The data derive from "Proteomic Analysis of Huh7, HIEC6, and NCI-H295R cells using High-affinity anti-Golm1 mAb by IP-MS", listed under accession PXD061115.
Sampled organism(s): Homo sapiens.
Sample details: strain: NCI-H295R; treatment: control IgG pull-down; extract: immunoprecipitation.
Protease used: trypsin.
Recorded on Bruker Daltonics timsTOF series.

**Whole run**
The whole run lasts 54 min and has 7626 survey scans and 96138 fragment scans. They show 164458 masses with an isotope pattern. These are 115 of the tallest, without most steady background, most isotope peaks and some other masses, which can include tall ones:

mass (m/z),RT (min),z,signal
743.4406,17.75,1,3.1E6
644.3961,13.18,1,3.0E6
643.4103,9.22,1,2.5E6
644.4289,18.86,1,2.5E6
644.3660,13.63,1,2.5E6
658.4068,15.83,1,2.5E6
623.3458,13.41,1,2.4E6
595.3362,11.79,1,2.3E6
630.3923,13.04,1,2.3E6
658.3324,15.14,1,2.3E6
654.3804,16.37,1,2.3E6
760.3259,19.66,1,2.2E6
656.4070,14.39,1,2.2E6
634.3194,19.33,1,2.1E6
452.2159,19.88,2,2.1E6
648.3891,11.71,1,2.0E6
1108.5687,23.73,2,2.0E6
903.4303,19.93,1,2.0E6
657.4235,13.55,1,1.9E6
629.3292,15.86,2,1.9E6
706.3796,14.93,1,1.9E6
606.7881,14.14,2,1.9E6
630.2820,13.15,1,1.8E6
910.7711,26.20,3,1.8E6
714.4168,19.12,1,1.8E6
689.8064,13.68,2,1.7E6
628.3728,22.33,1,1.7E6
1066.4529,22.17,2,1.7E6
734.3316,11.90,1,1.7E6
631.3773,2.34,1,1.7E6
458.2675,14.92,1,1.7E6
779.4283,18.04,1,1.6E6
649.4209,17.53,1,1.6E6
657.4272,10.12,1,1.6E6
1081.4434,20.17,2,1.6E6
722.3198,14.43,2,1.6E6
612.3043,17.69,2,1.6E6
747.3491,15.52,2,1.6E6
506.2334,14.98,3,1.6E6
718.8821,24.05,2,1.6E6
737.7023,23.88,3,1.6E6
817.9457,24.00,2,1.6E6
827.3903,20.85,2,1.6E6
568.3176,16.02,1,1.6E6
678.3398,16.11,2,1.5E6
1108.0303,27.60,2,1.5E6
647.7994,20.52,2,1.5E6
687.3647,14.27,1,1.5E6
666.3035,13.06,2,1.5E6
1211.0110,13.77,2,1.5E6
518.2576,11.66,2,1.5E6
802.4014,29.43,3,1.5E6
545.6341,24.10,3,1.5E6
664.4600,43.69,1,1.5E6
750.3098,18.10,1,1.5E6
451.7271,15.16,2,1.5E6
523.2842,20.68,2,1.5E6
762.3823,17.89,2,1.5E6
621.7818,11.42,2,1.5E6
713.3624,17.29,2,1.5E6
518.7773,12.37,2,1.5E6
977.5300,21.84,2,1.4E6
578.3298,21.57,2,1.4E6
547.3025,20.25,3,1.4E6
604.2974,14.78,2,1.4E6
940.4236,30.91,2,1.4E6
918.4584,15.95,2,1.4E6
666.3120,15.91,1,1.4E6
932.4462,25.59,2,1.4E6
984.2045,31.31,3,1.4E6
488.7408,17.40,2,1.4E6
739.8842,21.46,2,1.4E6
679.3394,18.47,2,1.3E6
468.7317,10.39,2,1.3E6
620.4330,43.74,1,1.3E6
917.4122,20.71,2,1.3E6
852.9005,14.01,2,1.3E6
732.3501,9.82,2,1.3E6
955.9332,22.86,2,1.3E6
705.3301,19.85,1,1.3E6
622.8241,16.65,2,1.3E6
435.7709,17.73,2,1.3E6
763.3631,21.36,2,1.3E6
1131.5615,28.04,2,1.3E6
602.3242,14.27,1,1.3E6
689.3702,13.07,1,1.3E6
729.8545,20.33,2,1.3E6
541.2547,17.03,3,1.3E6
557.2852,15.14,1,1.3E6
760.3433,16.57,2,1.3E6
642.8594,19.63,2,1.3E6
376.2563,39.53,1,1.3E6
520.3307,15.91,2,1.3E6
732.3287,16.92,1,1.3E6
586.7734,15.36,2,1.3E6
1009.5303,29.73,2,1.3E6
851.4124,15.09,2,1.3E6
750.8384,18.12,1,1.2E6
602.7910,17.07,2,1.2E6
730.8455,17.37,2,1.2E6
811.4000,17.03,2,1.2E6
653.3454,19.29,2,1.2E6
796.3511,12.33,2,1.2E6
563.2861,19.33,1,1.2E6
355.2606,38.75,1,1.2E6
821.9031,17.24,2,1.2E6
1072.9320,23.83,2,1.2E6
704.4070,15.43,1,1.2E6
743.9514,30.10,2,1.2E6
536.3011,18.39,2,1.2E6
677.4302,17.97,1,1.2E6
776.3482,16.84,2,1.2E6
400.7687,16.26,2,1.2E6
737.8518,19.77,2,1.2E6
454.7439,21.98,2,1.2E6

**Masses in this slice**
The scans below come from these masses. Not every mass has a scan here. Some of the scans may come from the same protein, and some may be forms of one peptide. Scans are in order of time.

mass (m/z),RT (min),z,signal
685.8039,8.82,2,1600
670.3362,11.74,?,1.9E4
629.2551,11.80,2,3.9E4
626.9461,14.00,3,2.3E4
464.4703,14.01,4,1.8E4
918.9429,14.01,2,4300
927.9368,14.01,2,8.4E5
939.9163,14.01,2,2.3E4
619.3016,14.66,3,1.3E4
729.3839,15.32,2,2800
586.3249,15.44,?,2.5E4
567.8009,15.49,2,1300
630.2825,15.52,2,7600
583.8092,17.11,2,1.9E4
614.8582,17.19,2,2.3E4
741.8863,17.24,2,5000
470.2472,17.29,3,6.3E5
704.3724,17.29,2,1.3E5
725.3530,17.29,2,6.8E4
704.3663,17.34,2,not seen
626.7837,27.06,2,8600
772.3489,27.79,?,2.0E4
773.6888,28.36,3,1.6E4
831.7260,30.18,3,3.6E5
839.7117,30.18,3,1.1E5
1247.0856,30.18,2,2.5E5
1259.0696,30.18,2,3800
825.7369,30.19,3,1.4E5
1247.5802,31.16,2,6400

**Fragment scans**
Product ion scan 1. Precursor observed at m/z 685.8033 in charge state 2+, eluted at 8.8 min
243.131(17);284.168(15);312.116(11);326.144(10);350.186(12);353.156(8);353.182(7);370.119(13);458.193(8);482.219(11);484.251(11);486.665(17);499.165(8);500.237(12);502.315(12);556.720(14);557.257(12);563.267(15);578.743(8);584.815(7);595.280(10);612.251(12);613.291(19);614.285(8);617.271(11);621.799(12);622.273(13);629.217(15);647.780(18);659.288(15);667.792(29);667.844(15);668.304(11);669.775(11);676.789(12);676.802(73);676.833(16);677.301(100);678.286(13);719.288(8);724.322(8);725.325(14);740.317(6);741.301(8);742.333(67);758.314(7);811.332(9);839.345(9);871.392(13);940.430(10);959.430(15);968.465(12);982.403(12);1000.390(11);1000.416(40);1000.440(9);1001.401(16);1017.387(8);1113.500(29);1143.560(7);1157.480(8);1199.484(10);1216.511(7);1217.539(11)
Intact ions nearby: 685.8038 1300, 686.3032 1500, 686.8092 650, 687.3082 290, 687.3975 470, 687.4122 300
Assigned peaks:
internal-LE: 243.131
y2: 284.168
b3-H2O: 353.182
b4-H2O: 482.219
y4: 484.251
b4: 500.237
y9^2+: 557.257
y5-H2O: 595.280
b5-NH3: 612.251
y5: 613.291
precursor-H2O^2+: 676.802
precursor-NH3^2+: 677.301
y6-H2O: 724.322
b6-H2O: 740.317
b6-NH3: 741.301
y6: 742.333
b6: 758.314
y7: 871.392
y8-H2O: 982.403
y8: 1000.416
y9: 1113.500
Suggested sequence: EQLEEEEEAKH (confidence 0.99)

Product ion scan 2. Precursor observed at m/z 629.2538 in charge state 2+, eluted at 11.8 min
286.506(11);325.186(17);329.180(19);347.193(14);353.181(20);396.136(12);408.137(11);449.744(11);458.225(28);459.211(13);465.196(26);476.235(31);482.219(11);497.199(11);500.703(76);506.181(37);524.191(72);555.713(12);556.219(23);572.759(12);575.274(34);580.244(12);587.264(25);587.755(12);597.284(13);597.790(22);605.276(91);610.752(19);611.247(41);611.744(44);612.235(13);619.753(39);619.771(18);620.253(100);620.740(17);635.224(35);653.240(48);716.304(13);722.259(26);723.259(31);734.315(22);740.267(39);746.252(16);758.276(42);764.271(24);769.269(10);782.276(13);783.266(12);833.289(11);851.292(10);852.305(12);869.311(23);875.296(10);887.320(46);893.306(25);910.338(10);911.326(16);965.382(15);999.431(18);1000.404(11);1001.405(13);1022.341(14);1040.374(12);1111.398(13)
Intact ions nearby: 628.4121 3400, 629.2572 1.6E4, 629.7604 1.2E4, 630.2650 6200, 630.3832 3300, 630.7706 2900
Against scan 1, this peptide measures about 113.10 Da lighter. Moved by the same mass, divided by the ion's charge: scan 1's y8 to 887.320 (y7 here), y9 to 1000.404 (y8 here), y9^2+ to 500.703 (y8^2+ here).
Assigned peaks:
y3-H2O: 329.180
y3: 347.193
b3-H2O: 353.181
internal-LE(+23.96)E: 396.136
y4-H2O: 458.225
y4-NH3: 459.211
y4: 476.235
y8^2+: 500.703
b4-H2O: 506.181
b4: 524.191
y9-NH3^2+: 556.219
y5-H2O: 587.264
y5: 605.276
precursor-H2O^2+: 620.253
precursor-NH3^2+: 620.740
b5-H2O: 635.224
b5: 653.240
y6-H2O: 716.304
y6: 734.315
b6-H2O: 764.271
b6: 782.276
y7-H2O: 869.311
y7: 887.320
b7-H2O: 893.306
b7: 911.326
y8: 1000.404
y8 13C: 1001.405
b8-H2O: 1022.341
b8: 1040.374
b9: 1111.398
Suggested sequence: EQLEEEEEAK with an aluminium ion in place of three protons (+23.958 Da) (unlocalised) (confidence 0.90)

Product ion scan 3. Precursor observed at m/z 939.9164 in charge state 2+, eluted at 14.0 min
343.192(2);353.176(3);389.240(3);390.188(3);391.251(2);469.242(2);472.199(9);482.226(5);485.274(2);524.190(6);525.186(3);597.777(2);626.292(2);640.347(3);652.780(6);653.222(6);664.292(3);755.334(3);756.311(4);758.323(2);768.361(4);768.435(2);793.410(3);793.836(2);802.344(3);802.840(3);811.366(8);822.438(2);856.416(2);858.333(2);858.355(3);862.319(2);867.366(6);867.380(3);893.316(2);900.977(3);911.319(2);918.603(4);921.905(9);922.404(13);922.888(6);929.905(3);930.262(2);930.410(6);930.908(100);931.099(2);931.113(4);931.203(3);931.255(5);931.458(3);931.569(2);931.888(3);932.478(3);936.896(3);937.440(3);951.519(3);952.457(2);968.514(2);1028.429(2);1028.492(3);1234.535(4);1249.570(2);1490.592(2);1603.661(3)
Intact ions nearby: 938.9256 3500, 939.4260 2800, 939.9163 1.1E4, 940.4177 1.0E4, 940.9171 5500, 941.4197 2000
Assigned peaks:
y3: 389.240
y4-H2O: 485.274
b4: 524.190
y5: 640.347
y6: 768.435
b13-NH3^2+: 793.836
b13^2+: 802.344
b13^2+ 13C: 802.840
y7-NH3: 822.438
b14-NH3^2+: 858.355
b7-H2O: 893.316
b7: 911.319
precursor-H2O^2+: 930.908
y8: 968.514
b12: 1490.592
b13: 1603.661
Suggested sequence: EQLEEEEEAKHNLEK + an aluminium ion in place of three protons (+23.958 Da) (site open) (confidence 0.40); or other (confidence 0.60)

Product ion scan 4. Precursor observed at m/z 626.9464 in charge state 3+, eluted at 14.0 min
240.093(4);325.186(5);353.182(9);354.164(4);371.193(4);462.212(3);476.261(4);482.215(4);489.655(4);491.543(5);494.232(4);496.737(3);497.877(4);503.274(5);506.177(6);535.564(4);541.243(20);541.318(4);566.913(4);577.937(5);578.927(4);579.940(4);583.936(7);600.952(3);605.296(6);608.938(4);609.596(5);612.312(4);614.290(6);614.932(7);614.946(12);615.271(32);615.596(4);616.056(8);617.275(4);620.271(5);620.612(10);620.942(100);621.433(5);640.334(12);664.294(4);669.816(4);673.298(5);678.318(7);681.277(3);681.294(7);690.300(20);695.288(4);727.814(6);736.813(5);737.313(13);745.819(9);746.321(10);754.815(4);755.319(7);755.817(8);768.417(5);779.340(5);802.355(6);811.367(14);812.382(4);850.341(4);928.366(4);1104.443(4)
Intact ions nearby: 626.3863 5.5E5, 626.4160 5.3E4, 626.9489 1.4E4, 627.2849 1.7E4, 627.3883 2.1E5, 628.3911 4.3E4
Assigned peaks:
b2-H2O: 240.093
b3-H2O: 353.182
b3-NH3: 354.164
b3: 371.193
b4-H2O: 482.215
internal-HNLE: 494.232
y8^2+: 496.737
y4: 503.274
y13^3+: 541.243
y10-NH3^2+: 617.275
precursor-H2O^3+: 620.942
y5: 640.334
y11-H2O^2+: 681.294
y11^2+: 690.300
y12-H2O^2+: 745.819
y12-NH3^2+: 746.321
y12^2+: 754.815
y12^2+ 13C: 755.319
y12^2+ 13C2: 755.817
y6: 768.417
b13^2+: 802.355
y13^2+: 811.367
Suggested sequence: EQLEEEEEAKHNLEK plus an aluminium ion in place of three protons (+23.958 Da), site not determined (confidence 0.90)

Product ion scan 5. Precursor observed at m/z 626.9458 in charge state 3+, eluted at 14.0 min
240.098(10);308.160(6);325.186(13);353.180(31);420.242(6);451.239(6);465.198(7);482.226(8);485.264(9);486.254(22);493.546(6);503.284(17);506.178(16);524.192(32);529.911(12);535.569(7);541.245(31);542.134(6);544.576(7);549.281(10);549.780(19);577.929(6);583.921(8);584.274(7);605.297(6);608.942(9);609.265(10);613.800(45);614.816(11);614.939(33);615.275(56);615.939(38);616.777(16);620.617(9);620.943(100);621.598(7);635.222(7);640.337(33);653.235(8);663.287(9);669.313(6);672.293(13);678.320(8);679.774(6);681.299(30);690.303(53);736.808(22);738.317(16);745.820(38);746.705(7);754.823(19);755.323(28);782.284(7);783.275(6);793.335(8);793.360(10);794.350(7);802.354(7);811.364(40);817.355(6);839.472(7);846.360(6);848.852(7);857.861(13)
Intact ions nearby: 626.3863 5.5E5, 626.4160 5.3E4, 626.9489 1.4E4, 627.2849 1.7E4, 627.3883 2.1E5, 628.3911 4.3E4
The same precursor as scan 4 and at about the same time. A modification may sit on another residue here, which would move the fragments between the two sites. The peaks in common include that scan's b13^2+, y4, y5, y12^2+, y13^2+ and y13^3+.
Assigned peaks:
b2-H2O: 240.098
b3-H2O: 353.180
y7^2+: 420.242
internal-AKHN: 451.239
y4-H2O: 485.264
y4-NH3: 486.254
y4: 503.284
b4-H2O: 506.178
b4: 524.192
y13^3+: 541.245
y9^2+: 549.281
y10-NH3^2+: 605.297
y10^2+: 613.800
precursor-H2O^3+: 620.943
b5-H2O: 635.222
y5: 640.337
b5: 653.235
y11-H2O^2+: 669.313
y11^2+: 678.320
b11-H2O^2+: 679.774
b12-H2O^2+: 736.808
y12-H2O^2+: 745.820
y12^2+: 754.823
y12^2+ 13C: 755.323
b6: 782.284
b13-H2O^2+: 793.335
b13^2+: 802.354
y13^2+: 811.364
y7: 839.472
b14-H2O^2+: 857.861
Suggested sequence: EQLEEEEEAKHNLEK with an aluminium ion in place of three protons (+23.958 Da) (unlocalised) (confidence 0.90)

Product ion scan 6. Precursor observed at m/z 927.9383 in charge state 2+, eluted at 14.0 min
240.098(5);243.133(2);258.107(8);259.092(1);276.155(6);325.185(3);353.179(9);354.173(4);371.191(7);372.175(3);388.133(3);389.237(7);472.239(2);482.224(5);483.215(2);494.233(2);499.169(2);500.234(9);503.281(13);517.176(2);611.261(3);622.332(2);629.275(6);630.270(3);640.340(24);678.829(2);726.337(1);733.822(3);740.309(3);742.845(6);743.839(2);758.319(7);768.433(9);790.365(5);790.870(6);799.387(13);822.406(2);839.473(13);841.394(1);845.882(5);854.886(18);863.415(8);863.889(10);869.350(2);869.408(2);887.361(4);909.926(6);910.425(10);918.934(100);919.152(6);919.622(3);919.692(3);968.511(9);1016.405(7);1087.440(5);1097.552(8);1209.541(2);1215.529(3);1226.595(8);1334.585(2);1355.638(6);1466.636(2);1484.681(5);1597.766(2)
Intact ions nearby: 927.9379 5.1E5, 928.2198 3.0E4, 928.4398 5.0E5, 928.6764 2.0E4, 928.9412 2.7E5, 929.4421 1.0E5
Compared with scan 5, this peptide measures about 23.95 Da lighter. Shared peaks include scan 5's y4, y5 and y7. Moved by the same mass, divided by the ion's charge: scan 5's b4 to 500.234, b5 to 629.275, b6 to 758.319, b13^2+ to 790.365, y12^2+ to 742.845.
Assigned peaks:
b2-H2O: 240.098
internal-LE: 243.133
b2: 258.107
internal-EE: 259.092
y2: 276.155
b3-H2O: 353.179
b3: 371.191
internal-LEE: 372.175
internal-EEE: 388.133
y3: 389.237
a4: 472.239
b4-H2O: 482.224
internal-HNLE: 494.233
b4: 500.234
y4: 503.281
internal-EEEE: 517.176
b5-H2O: 611.261
y5-H2O: 622.332
b5: 629.275
y5: 640.340
b12^2+: 733.822
b6-H2O: 740.309
y12^2+: 742.845
b6: 758.319
y6: 768.433
b13^2+: 790.365
y13-NH3^2+: 790.870
y13^2+: 799.387
y7: 839.473
b14-H2O^2+: 845.882
b14^2+: 854.886
y14^2+: 863.415
b7-H2O: 869.350
b7: 887.361
precursor-H2O^2+: 918.934
y8: 968.511
b8: 1016.405
b9: 1087.440
y9: 1097.552
b10: 1215.529
y10: 1226.595
b11-H2O: 1334.585
y11: 1355.638
b12: 1466.636
y12: 1484.681
y13: 1597.766
Suggested sequence: EQLEEEEEAKHNLEK (confidence 0.99)

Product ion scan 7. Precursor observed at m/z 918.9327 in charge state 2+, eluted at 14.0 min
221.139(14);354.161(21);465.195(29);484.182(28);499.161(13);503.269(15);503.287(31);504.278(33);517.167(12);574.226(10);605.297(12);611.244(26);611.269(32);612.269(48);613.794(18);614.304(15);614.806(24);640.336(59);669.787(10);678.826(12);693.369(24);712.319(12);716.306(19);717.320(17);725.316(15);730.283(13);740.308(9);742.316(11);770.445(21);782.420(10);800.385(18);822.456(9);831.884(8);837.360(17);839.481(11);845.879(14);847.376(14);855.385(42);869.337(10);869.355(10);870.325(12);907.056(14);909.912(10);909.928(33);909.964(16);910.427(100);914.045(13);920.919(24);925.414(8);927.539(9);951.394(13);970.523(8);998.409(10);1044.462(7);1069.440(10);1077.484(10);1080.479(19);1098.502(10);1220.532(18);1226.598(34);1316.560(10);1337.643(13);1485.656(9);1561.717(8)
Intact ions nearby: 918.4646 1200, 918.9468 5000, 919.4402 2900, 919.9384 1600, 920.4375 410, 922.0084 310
Relative to scan 6, the neutral mass is about 18.01 Da lighter. The peaks in common include scan 6's y4, y5, y7 and y10. Moved by the same mass: that scan's b5 to 611.269, b6 to 740.308, b7 to 869.355, b8 to 998.409, b9 to 1069.440.
Assigned peaks:
b3-NH3: 354.161
y4: 503.287
y10-NH3^2+: 605.297
b5: 611.269
y10^2+: 613.794
y5: 640.336
a6: 712.319
b12-NH3^2+: 716.306
y12-NH3^2+: 725.316
b6: 740.308
y7-NH3: 822.456
b14-NH3^2+: 837.360
y7: 839.481
b14^2+: 845.879
b7: 869.355
precursor-H2O^2+: 909.928
precursor-NH3^2+: 910.427
b8: 998.409
b9: 1069.440
y10: 1226.598
b11-H2O: 1316.560
y11: 1337.643
b13: 1561.717
Suggested sequence: EQLEE(-18.01)EEEAKHNLEK (confidence 0.55); or EQLE(-18.01)EEEEAKHNLEK (confidence 0.10); or EQLEEEEE(-18.01)AKHNLEK (confidence 0.10); or E(-18.01)QLEEEEEAKHNLEK (confidence 0.05); or other (confidence 0.20)
Same sequence; the site is what is uncertain.

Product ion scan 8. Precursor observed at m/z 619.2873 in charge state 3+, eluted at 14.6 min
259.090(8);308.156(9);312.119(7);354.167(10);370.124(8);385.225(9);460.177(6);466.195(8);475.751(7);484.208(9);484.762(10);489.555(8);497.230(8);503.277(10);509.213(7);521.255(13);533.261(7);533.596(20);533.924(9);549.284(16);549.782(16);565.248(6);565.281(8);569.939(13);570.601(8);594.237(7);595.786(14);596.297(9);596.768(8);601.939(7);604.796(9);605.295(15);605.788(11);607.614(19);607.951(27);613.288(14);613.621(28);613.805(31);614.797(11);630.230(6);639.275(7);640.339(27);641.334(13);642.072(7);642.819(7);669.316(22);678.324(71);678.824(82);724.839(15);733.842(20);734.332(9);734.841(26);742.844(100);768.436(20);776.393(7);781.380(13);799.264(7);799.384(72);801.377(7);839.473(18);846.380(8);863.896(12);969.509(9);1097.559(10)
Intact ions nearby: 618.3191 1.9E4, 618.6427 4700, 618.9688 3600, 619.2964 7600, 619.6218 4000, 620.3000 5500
Compared with scan 6, the neutral mass is about 0.98 Da heavier. The peaks in common include scan 6's y4, y5, y6, y7, y9, y12^2+ and y13^2+. Moved by the same mass, divided by the ion's charge: scan 6's b2 to 259.090, y14^2+ to 863.896.
Assigned peaks:
b2: 259.090
b3-H2O: 354.167
y8-H2O^2+: 475.751
y8^2+: 484.762
y4: 503.277
y13^3+: 533.261
y9^2+: 549.284
y9^2+ 13C: 549.782
y10-H2O^2+: 604.796
y10-NH3^2+: 605.295
precursor-H2O^3+: 613.288
precursor-NH3^3+: 613.621
y10^2+: 613.805
y5: 640.339
y11-H2O^2+: 669.316
y11^2+: 678.324
y11^2+ 13C: 678.824
y12-H2O^2+: 733.842
y12-NH3^2+: 734.332
y12^2+: 742.844
y6: 768.436
y13^2+: 799.384
y7: 839.473
b14-H2O^2+: 846.380
y14^2+: 863.896
y9: 1097.559
Suggested sequence: EQ(+0.98)LEEEEEAKHNLEK (confidence 0.98)

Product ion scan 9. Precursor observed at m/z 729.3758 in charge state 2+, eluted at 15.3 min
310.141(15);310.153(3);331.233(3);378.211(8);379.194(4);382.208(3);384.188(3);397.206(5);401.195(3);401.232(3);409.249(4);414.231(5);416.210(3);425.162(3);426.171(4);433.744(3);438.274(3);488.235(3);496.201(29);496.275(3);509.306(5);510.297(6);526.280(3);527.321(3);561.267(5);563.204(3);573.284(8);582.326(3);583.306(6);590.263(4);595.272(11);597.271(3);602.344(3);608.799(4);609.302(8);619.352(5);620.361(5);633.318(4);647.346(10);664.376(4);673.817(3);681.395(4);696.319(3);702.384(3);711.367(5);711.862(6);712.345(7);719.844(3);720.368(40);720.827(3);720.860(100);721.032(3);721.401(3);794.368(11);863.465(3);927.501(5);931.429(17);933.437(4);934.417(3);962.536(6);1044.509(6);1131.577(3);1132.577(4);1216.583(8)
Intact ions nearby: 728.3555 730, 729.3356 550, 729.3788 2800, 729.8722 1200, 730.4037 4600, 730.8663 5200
Assigned peaks:
y2: 310.141
b4-NH3: 397.206
b4: 414.231
y3: 425.162
y4: 496.201
b5-H2O: 509.306
b5-NH3: 510.297
b5: 527.321
y10^2+: 573.284
y5: 595.272
y11^2+: 608.799
b6-NH3: 647.346
b6: 664.376
precursor-H2O^2+: 720.368
precursor-NH3^2+: 720.860
y7: 794.368
b8: 863.465
y8: 931.429
b9: 962.536
y9: 1044.509
b11-NH3: 1131.577
y11: 1216.583
Suggested sequence: QIATLHAQVADM(+31.99)K (confidence 0.90)

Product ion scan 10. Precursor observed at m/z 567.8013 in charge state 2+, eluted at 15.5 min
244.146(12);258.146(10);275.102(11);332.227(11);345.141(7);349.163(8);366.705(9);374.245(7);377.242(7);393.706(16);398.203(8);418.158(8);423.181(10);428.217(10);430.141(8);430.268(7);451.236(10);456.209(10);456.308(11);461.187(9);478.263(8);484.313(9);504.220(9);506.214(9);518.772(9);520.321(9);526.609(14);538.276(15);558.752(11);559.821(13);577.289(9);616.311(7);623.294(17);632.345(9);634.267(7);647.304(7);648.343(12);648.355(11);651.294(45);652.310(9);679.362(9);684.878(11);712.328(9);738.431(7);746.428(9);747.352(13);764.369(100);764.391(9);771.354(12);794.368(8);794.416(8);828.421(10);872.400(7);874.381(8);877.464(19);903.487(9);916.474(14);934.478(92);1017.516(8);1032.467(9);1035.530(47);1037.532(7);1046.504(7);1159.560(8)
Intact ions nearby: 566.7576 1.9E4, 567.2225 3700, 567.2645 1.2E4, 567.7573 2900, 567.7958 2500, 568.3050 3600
Assigned peaks:
b3: 258.146
internal-SQSD: 418.158
b5: 484.313
y6-NH3: 634.267
y6: 651.294
y7-NH3: 747.352
y7: 764.369
y8: 877.464
y9-H2O: 916.474
y9: 934.478
y10-H2O: 1017.516
y10: 1035.530
Suggested sequence: VTGLLSQSDSK (confidence 0.99)

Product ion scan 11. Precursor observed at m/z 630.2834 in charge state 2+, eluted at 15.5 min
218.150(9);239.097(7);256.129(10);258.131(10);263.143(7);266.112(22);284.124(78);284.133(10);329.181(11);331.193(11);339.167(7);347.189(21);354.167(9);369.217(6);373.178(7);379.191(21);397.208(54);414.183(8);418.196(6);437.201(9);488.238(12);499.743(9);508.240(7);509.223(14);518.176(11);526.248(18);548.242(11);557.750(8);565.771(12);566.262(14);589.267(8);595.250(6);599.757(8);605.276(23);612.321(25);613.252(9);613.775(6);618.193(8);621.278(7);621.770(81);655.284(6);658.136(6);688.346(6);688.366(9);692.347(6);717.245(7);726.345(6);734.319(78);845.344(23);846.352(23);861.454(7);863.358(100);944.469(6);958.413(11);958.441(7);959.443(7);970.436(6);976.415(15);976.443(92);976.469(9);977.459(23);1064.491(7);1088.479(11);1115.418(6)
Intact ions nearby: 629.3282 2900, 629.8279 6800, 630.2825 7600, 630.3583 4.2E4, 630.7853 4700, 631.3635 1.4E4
Relative to scan 2, this peptide measures about 2.06 Da heavier. Shared peaks include that scan's y3, y5 and y6. Moved by the same mass: that scan's b4 to 526.248, b5 to 655.284.
Assigned peaks:
y2: 218.150
a2: 256.129
b2-H2O: 266.112
b2: 284.124
y3-H2O: 329.181
y3: 347.189
a3: 369.217
b3-H2O: 379.191
b3: 397.208
b4-H2O: 508.240
b4-NH3: 509.223
b4: 526.248
y5: 605.276
precursor-H2O^2+: 621.278
precursor-NH3^2+: 621.770
b5: 655.284
y6: 734.319
y7-H2O: 845.344
y7-H2O 13C: 846.352
y7: 863.358
y8-H2O: 958.441
y8-H2O 13C: 959.443
y8: 976.443
Suggested sequence: (+26.02)-EQLEEEEEAK (confidence 0.75); or other (confidence 0.25)

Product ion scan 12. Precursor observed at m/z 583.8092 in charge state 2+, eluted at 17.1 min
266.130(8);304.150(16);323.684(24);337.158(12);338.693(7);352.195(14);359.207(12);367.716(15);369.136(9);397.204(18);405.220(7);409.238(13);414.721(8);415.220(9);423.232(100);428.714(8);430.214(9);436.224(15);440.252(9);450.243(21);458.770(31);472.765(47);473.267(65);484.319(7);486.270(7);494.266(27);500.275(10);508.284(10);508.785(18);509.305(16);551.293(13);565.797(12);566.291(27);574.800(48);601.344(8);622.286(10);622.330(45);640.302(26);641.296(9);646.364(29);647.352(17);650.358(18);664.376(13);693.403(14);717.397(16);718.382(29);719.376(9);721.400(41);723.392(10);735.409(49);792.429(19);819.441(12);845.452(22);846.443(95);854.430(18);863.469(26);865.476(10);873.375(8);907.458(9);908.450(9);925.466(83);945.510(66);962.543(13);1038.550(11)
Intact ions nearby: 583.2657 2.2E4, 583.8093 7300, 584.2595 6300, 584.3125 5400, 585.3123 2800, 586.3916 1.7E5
Compared with scan 9, the neutral mass is about 291.13 Da lighter. Recurring here: that scan's b6, b8 and b9. Shifted by that mass: that scan's y8 to 640.302 (y6 here), y11 to 925.466 (y9 here).
Assigned peaks:
y3: 304.150
b6-H2O^2+: 323.684
internal-HAQ: 337.158
internal-TLH: 352.195
b7-H2O^2+: 359.207
b4-NH3: 397.204
b8-H2O^2+: 423.232
internal-LHAQ: 450.243
b9-H2O^2+: 472.765
b9-NH3^2+: 473.267
b10-H2O^2+: 508.284
b10-NH3^2+: 508.785
b5-H2O: 509.305
precursor-H2O^2+: 574.800
y6-H2O: 622.286
y6: 640.302
b6-H2O: 646.364
b6-NH3: 647.352
b6: 664.376
b7-H2O: 717.397
b7-NH3: 718.382
b7: 735.409
b8-H2O: 845.452
b8-NH3: 846.443
y8: 854.430
b8: 863.469
y9-H2O: 907.458
y9-NH3: 908.450
y9: 925.466
b9-NH3: 945.510
b9: 962.543
y10: 1038.550
Suggested sequence: QIATLHAQVAD (confidence 0.99)

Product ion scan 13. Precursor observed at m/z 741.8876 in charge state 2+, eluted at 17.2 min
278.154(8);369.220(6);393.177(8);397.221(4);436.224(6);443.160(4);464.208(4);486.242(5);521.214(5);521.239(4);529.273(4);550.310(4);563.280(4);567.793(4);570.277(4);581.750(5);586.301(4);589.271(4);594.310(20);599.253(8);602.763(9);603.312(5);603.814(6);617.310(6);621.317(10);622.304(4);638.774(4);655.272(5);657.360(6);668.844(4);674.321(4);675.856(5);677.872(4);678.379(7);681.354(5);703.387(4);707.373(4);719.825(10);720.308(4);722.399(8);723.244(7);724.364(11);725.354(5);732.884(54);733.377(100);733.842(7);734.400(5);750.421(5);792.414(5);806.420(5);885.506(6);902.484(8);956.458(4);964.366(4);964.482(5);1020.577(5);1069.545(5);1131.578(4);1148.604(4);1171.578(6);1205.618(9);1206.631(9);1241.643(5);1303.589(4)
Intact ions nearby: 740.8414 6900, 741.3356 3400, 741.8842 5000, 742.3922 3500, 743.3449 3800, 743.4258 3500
Against scan 9, this peptide measures about 25.02 Da heavier. Moved by the same mass, divided by the ion's charge: scan 9's y8 to 956.458, y9 to 1069.545, y11^2+ to 621.317.
Assigned peaks:
y2: 278.154
y3: 393.177
y5: 563.280
b11-H2O^2+: 594.310
b11^2+: 603.312
b11^2+ 13C: 603.814
y11^2+: 621.317
b12^2+: 668.844
y6-NH3: 674.321
y12^2+: 677.872
y12^2+ 13C: 678.379
b6-H2O: 703.387
precursor-H2O^2+: 732.884
precursor-NH3^2+: 733.377
b8-H2O: 902.484
y8: 956.458
y9: 1069.545
b11: 1205.618
b11 13C: 1206.631
y11: 1241.643
Suggested sequence: QIATLH(+57.02)AQVADMK (confidence 0.75); or other (confidence 0.25)

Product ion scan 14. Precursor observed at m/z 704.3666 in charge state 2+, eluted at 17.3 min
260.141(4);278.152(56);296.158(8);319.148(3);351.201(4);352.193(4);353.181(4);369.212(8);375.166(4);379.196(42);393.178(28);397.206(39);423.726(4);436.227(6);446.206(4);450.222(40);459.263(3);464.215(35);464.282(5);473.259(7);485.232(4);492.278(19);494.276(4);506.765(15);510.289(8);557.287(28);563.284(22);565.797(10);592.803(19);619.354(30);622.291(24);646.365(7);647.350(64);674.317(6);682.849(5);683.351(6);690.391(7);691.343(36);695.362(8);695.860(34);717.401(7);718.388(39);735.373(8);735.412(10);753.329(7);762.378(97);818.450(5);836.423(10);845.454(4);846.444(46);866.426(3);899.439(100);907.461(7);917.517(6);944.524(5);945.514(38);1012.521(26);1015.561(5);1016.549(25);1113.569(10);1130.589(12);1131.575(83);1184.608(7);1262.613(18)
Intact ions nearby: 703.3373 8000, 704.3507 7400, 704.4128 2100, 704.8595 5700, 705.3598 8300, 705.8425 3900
Assigned peaks: no ion series assigned
Suggested sequence: no confident match

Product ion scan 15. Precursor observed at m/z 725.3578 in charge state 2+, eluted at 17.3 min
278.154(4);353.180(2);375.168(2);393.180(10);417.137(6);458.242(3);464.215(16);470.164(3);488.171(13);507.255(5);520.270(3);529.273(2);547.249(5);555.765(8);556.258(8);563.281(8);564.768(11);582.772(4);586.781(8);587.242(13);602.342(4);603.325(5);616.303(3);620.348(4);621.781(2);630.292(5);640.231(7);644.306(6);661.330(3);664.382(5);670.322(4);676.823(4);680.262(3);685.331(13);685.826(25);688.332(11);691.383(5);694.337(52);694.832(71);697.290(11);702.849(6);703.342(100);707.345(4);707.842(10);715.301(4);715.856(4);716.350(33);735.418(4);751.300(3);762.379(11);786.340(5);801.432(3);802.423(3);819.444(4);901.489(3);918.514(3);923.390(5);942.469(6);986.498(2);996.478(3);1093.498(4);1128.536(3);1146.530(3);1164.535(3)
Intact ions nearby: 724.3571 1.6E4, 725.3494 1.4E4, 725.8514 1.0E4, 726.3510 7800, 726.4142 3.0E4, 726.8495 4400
Assigned peaks: no ion series assigned
Suggested sequence: no peptide assigned

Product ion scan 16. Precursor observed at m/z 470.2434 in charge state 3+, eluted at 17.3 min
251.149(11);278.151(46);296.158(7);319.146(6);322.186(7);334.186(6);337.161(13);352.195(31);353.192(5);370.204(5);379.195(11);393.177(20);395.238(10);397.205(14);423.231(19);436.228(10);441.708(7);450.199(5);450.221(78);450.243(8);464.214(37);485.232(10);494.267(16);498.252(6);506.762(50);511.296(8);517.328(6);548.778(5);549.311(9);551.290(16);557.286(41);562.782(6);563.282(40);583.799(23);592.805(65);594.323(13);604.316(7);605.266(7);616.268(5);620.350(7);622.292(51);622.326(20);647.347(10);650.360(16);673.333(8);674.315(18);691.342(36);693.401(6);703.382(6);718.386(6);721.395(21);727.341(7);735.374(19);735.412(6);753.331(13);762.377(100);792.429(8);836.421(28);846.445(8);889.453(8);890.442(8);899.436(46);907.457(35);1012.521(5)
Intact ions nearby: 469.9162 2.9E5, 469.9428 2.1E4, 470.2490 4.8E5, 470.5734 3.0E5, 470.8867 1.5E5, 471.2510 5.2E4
Assigned peaks:
internal-LH: 251.149
y2: 278.151
b3: 296.158
internal-LHA: 322.186
internal-TLH-H2O: 334.186
internal-HAQ: 337.161
internal-TLH: 352.195
internal-AQVA: 370.204
b4-H2O: 379.195
y3: 393.177
b4: 397.205
internal-ATLH: 423.231
internal-HAQV: 436.228
y8-NH3^2+: 441.708
y8^2+: 450.221
internal-LHAQ: 450.243
y4: 464.214
y9-NH3^2+: 498.252
y9^2+: 506.762
y10-NH3^2+: 548.778
y10^2+: 557.286
y5: 563.282
y11-H2O^2+: 583.799
y11^2+: 592.805
b6: 647.347
y6-H2O: 673.333
y6-NH3: 674.315
y6: 691.342
b7: 718.386
y7: 762.377
b8: 846.445
y8: 899.436
y9: 1012.521
Suggested sequence: (-17.03)-QIATLHAQVADMK (confidence 0.99)

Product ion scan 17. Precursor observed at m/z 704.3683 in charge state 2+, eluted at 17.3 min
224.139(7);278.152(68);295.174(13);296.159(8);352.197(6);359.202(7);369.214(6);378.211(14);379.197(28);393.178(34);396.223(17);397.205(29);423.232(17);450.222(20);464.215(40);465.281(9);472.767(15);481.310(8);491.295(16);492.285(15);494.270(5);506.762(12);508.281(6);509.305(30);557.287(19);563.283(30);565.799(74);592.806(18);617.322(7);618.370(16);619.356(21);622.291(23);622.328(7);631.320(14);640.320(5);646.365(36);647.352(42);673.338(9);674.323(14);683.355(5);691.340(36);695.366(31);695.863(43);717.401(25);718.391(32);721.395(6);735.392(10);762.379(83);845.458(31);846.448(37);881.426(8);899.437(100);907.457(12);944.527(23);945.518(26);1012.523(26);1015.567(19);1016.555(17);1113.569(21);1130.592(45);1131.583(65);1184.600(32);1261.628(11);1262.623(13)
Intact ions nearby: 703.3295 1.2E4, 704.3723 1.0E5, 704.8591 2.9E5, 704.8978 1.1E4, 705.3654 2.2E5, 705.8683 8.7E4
Assigned peaks: no ion series assigned
Suggested sequence: no reliable match

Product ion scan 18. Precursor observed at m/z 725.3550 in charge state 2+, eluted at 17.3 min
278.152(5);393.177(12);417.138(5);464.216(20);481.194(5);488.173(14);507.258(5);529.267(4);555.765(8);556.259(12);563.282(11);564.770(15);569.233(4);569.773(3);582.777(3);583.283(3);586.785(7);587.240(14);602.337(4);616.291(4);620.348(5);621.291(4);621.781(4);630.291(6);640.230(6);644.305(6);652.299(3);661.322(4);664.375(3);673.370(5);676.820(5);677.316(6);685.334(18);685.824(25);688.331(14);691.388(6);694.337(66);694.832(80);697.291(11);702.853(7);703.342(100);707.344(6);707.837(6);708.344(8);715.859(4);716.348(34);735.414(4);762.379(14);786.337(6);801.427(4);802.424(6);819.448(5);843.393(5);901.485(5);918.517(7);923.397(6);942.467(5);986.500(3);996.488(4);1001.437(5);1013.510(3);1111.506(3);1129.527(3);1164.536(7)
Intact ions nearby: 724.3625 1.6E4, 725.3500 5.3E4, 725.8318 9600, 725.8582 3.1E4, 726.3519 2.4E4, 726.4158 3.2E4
Assigned peaks: no ion series assigned
Suggested sequence: not identified

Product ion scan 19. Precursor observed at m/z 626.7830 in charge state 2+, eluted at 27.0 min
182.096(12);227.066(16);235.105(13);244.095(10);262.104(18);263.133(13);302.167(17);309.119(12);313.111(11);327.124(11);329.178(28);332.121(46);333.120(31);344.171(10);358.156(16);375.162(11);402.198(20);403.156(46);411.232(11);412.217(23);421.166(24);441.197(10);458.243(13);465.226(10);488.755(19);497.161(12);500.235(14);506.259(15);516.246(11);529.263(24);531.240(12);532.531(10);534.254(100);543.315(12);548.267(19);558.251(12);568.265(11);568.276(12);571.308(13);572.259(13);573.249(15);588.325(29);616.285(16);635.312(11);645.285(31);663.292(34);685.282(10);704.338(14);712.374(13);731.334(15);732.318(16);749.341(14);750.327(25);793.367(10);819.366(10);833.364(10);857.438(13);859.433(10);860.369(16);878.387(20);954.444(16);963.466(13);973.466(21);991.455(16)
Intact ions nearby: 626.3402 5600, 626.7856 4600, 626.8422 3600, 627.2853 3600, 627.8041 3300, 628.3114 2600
Assigned peaks:
a2: 235.105
y2-H2O: 244.095
y2: 262.104
internal-SQL: 329.178
b3-H2O: 332.121
y3-NH3: 358.156
b4-H2O: 403.156
b4: 421.166
a5: 506.259
b5-H2O: 516.246
b5: 534.254
y5-H2O: 572.259
y5-NH3: 573.249
b6-H2O: 645.285
b6: 663.292
b7-H2O: 732.318
b7: 750.327
b8-H2O: 860.369
b8: 878.387
b9-H2O: 973.466
b9: 991.455
Suggested sequence: DFSALESQLQD (confidence 0.99)

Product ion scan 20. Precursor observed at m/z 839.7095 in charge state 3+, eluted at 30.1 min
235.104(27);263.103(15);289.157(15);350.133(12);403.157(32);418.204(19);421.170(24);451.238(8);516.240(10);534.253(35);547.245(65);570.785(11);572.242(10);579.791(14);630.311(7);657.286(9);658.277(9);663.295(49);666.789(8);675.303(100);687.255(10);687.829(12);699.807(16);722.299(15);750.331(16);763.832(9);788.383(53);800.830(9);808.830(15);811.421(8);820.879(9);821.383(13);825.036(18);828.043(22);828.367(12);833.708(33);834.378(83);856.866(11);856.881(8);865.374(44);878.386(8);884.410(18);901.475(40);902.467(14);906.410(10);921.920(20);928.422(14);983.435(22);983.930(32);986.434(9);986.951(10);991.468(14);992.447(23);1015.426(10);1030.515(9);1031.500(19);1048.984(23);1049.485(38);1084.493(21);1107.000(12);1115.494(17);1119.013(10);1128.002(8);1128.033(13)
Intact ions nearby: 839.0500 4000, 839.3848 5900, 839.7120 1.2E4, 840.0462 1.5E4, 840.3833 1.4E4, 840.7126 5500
Against scan 19, this peptide measures about 1264.56 Da heavier. The peaks in common include that scan's b4, b5, b6, b7, b8 and b9.
Assigned peaks:
a2: 235.104
b2: 263.103
y2: 289.157
b3: 350.133
b4-H2O: 403.157
y3: 418.204
b4: 421.170
y7^2+: 451.238
b5-H2O: 516.240
b5: 534.253
y4: 547.245
y9-H2O^2+: 570.785
y9^2+: 579.791
y10^2+: 630.311
y5-H2O: 657.286
y5-NH3: 658.277
b6: 663.295
y5: 675.303
y11^2+: 699.807
b7: 750.331
y12^2+: 763.832
y6: 788.383
precursor-H2O^3+: 833.708
b8: 878.386
y14^2+: 884.410
y7: 901.475
y16-H2O^2+: 983.435
y16-NH3^2+: 983.930
b9: 991.468
y16^2+: 992.447
y8: 1030.515
y17^2+: 1048.984
y17^2+ 13C: 1049.485
y18^2+: 1084.493
y19-H2O^2+: 1119.013
y19^2+: 1128.033
Suggested sequence: DFSALESQLQDTQELLQEENR plus an aluminium ion in place of three protons (+23.958 Da), site not determined (confidence 0.90)

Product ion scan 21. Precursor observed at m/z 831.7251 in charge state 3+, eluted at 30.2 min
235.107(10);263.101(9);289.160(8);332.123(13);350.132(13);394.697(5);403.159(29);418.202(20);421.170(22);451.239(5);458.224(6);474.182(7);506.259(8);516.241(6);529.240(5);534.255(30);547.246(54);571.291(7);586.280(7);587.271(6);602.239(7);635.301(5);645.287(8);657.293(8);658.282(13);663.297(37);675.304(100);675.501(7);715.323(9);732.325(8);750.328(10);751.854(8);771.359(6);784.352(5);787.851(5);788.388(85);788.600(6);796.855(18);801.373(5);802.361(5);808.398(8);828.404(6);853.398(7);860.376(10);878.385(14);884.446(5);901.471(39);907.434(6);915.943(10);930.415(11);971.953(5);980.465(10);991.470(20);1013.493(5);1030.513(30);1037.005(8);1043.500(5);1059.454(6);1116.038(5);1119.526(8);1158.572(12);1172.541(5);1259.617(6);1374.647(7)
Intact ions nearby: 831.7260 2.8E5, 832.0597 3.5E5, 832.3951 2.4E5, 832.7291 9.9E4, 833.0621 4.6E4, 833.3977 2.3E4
Relative to scan 20, this peptide measures about 23.95 Da lighter. The peaks in common include that scan's y2, y3, y4, y5, y6, y7, y7^2+ and y8. Shifted by that mass, divided by the ion's charge: scan 20's y12^2+ to 751.854, y16^2+ to 980.465, y17^2+ to 1037.005, y19^2+ to 1116.038.
Assigned peaks:
a2: 235.107
b2: 263.101
y2: 289.160
b3-H2O: 332.123
b3: 350.132
y6^2+: 394.697
b4-H2O: 403.159
y3: 418.202
b4: 421.170
y7^2+: 451.239
internal-LESQ: 458.224
internal-DTQE: 474.182
a5: 506.259
b5-H2O: 516.241
y4-H2O: 529.240
b5: 534.255
y4: 547.246
a6: 635.301
b6-H2O: 645.287
y5-H2O: 657.293
y5-NH3: 658.282
b6: 663.297
y5: 675.304
b7-H2O: 732.325
b7: 750.328
y12^2+: 751.854
y6-NH3: 771.359
y6: 788.388
y13^2+: 808.398
b8-H2O: 860.376
b8: 878.385
y7-NH3: 884.446
y7: 901.471
y15-NH3^2+: 907.434
y15^2+: 915.943
y16-NH3^2+: 971.953
y16^2+: 980.465
b9: 991.470
y8-NH3: 1013.493
y8: 1030.513
y17^2+: 1037.005
y19^2+: 1116.038
b10: 1119.526
y9: 1158.572
y10: 1259.617
y11: 1374.647
Suggested sequence: DFSALESQLQDTQELLQEENR (confidence 0.99)

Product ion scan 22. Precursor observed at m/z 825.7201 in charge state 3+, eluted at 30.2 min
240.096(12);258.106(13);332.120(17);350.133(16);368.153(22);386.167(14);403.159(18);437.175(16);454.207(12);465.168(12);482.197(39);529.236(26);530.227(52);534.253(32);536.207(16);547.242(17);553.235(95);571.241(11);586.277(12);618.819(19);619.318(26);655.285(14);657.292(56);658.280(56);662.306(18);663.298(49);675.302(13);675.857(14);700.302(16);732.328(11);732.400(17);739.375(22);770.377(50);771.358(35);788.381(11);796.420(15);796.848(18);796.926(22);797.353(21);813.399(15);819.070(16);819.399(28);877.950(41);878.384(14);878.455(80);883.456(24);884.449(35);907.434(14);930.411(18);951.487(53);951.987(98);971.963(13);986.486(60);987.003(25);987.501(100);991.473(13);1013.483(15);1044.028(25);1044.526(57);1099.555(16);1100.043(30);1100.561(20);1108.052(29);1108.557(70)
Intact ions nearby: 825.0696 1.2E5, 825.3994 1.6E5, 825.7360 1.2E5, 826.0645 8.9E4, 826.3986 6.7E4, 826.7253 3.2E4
Assigned peaks: no ion series assigned
Suggested sequence: unknown

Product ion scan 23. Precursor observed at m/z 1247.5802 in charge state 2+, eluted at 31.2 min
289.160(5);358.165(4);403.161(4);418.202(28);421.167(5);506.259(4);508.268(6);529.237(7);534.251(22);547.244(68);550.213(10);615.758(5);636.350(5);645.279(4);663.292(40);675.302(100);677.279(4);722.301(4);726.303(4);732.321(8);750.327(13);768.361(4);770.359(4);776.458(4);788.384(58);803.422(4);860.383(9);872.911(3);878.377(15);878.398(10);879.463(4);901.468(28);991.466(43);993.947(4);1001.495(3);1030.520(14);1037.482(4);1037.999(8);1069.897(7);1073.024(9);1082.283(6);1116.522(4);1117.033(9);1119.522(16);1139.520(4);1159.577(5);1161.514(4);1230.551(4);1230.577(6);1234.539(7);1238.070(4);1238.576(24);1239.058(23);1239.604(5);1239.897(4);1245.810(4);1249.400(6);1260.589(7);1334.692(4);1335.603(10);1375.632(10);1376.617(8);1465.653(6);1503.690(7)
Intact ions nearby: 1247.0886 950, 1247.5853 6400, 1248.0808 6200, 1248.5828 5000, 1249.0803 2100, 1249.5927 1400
Against scan 21, the neutral mass is about 0.99 Da heavier. Recurring here: scan 21's b10, y2, y3, y4, y5, y6, y7 and y8. Shifted by that mass, divided by the ion's charge: that scan's y9 to 1159.577, y10 to 1260.589, y11 to 1375.632, y17^2+ to 1037.482, y19^2+ to 1116.522.
Assigned peaks:
y2: 289.160
b4-H2O: 403.161
y3: 418.202
b4: 421.167
a5: 506.259
y4-H2O: 529.237
b5: 534.251
y4: 547.244
b6-H2O: 645.279
b6: 663.292
y5: 675.302
b7-H2O: 732.321
b7: 750.327
y6-H2O: 770.359
y6: 788.384
b8-H2O: 860.383
y14^2+: 872.911
b8: 878.398
y7: 901.468
b9: 991.466
y8: 1030.520
y17^2+: 1037.482
y18^2+: 1073.024
y19^2+: 1116.522
y19^2+ 13C: 1117.033
b10: 1119.522
y9: 1159.577
b11: 1234.539
precursor-H2O^2+: 1238.576
precursor-NH3^2+: 1239.058
y10: 1260.589
b12: 1335.603
y11: 1375.632
y12: 1503.690
Suggested sequence: DFSALESQLQDTQ(+0.98)ELLQEENR (confidence 0.98)

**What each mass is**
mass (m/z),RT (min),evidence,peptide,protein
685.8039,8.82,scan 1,EQLEEEEEAKH,MYH9
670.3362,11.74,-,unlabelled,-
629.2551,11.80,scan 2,"EQLEEEEEAK, carrying an aluminium ion in place of three protons (+23.958 Da) at an undetermined site",MYH9
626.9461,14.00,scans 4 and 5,EQLEEEEEAKHNLEK + an aluminium ion in place of three protons (+23.958 Da) (site open),MYH9
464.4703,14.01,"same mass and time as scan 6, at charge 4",EQLEEEEEAKHNLEK,MYH9
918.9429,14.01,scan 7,EQLEE(-18.01)EEEAKHNLEK (uncertain),"MYH9, if the peptide is right"
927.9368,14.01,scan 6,EQLEEEEEAKHNLEK,MYH9
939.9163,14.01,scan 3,"EQLEEEEEAKHNLEK and an aluminium ion in place of three protons (+23.958 Da), position not fixed by the fragments (only a guess)","MYH9, if the peptide is right"
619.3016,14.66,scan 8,EQ(+0.98)LEEEEEAKHNLEK,MYH9
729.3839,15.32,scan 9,QIATLHAQVADM(+31.99)K,MYH9
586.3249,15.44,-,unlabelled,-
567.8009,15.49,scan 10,VTGLLSQSDSK,MYH9
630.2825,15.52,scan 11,(+26.02)-EQLEEEEEAK (uncertain),"MYH9, if the peptide is right"
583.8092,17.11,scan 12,QIATLHAQVAD,MYH9
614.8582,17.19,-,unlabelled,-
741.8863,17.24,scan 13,QIATLH(+57.02)AQVADMK (uncertain),"MYH9, if the peptide is right"
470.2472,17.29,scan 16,(-17.03)-QIATLHAQVADMK,MYH9
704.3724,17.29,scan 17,unlabelled,-
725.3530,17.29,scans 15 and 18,unlabelled,-
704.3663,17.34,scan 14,unlabelled,-
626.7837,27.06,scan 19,DFSALESQLQD,MYH9
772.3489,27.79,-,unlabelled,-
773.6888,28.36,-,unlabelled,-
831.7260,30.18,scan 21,DFSALESQLQDTQELLQEENR,MYH9
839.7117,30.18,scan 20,DFSALESQLQDTQELLQEENR with an aluminium ion in place of three protons (+23.958 Da); the site is not settled,MYH9
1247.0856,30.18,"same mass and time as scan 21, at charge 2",DFSALESQLQDTQELLQEENR,MYH9
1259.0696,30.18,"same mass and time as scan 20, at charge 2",DFSALESQLQDTQELLQEENR + an aluminium ion in place of three protons (+23.958 Da) (site open),MYH9
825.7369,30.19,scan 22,unlabelled,-
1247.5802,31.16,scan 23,DFSALESQLQDTQ(+0.98)ELLQEENR,MYH9

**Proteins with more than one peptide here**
- Scans 1, 2, 4, 5, 6, 8, 9, 10, 12, 16, 19, 20, 21 and 23: 8 peptides of Myosin-9 (MYH9, P35579). These scans cover residues 1285-1295, 1302-1322 and 1343-1370 of its 1960 residues. Scans 3, 7, 11 and 13 may belong here too.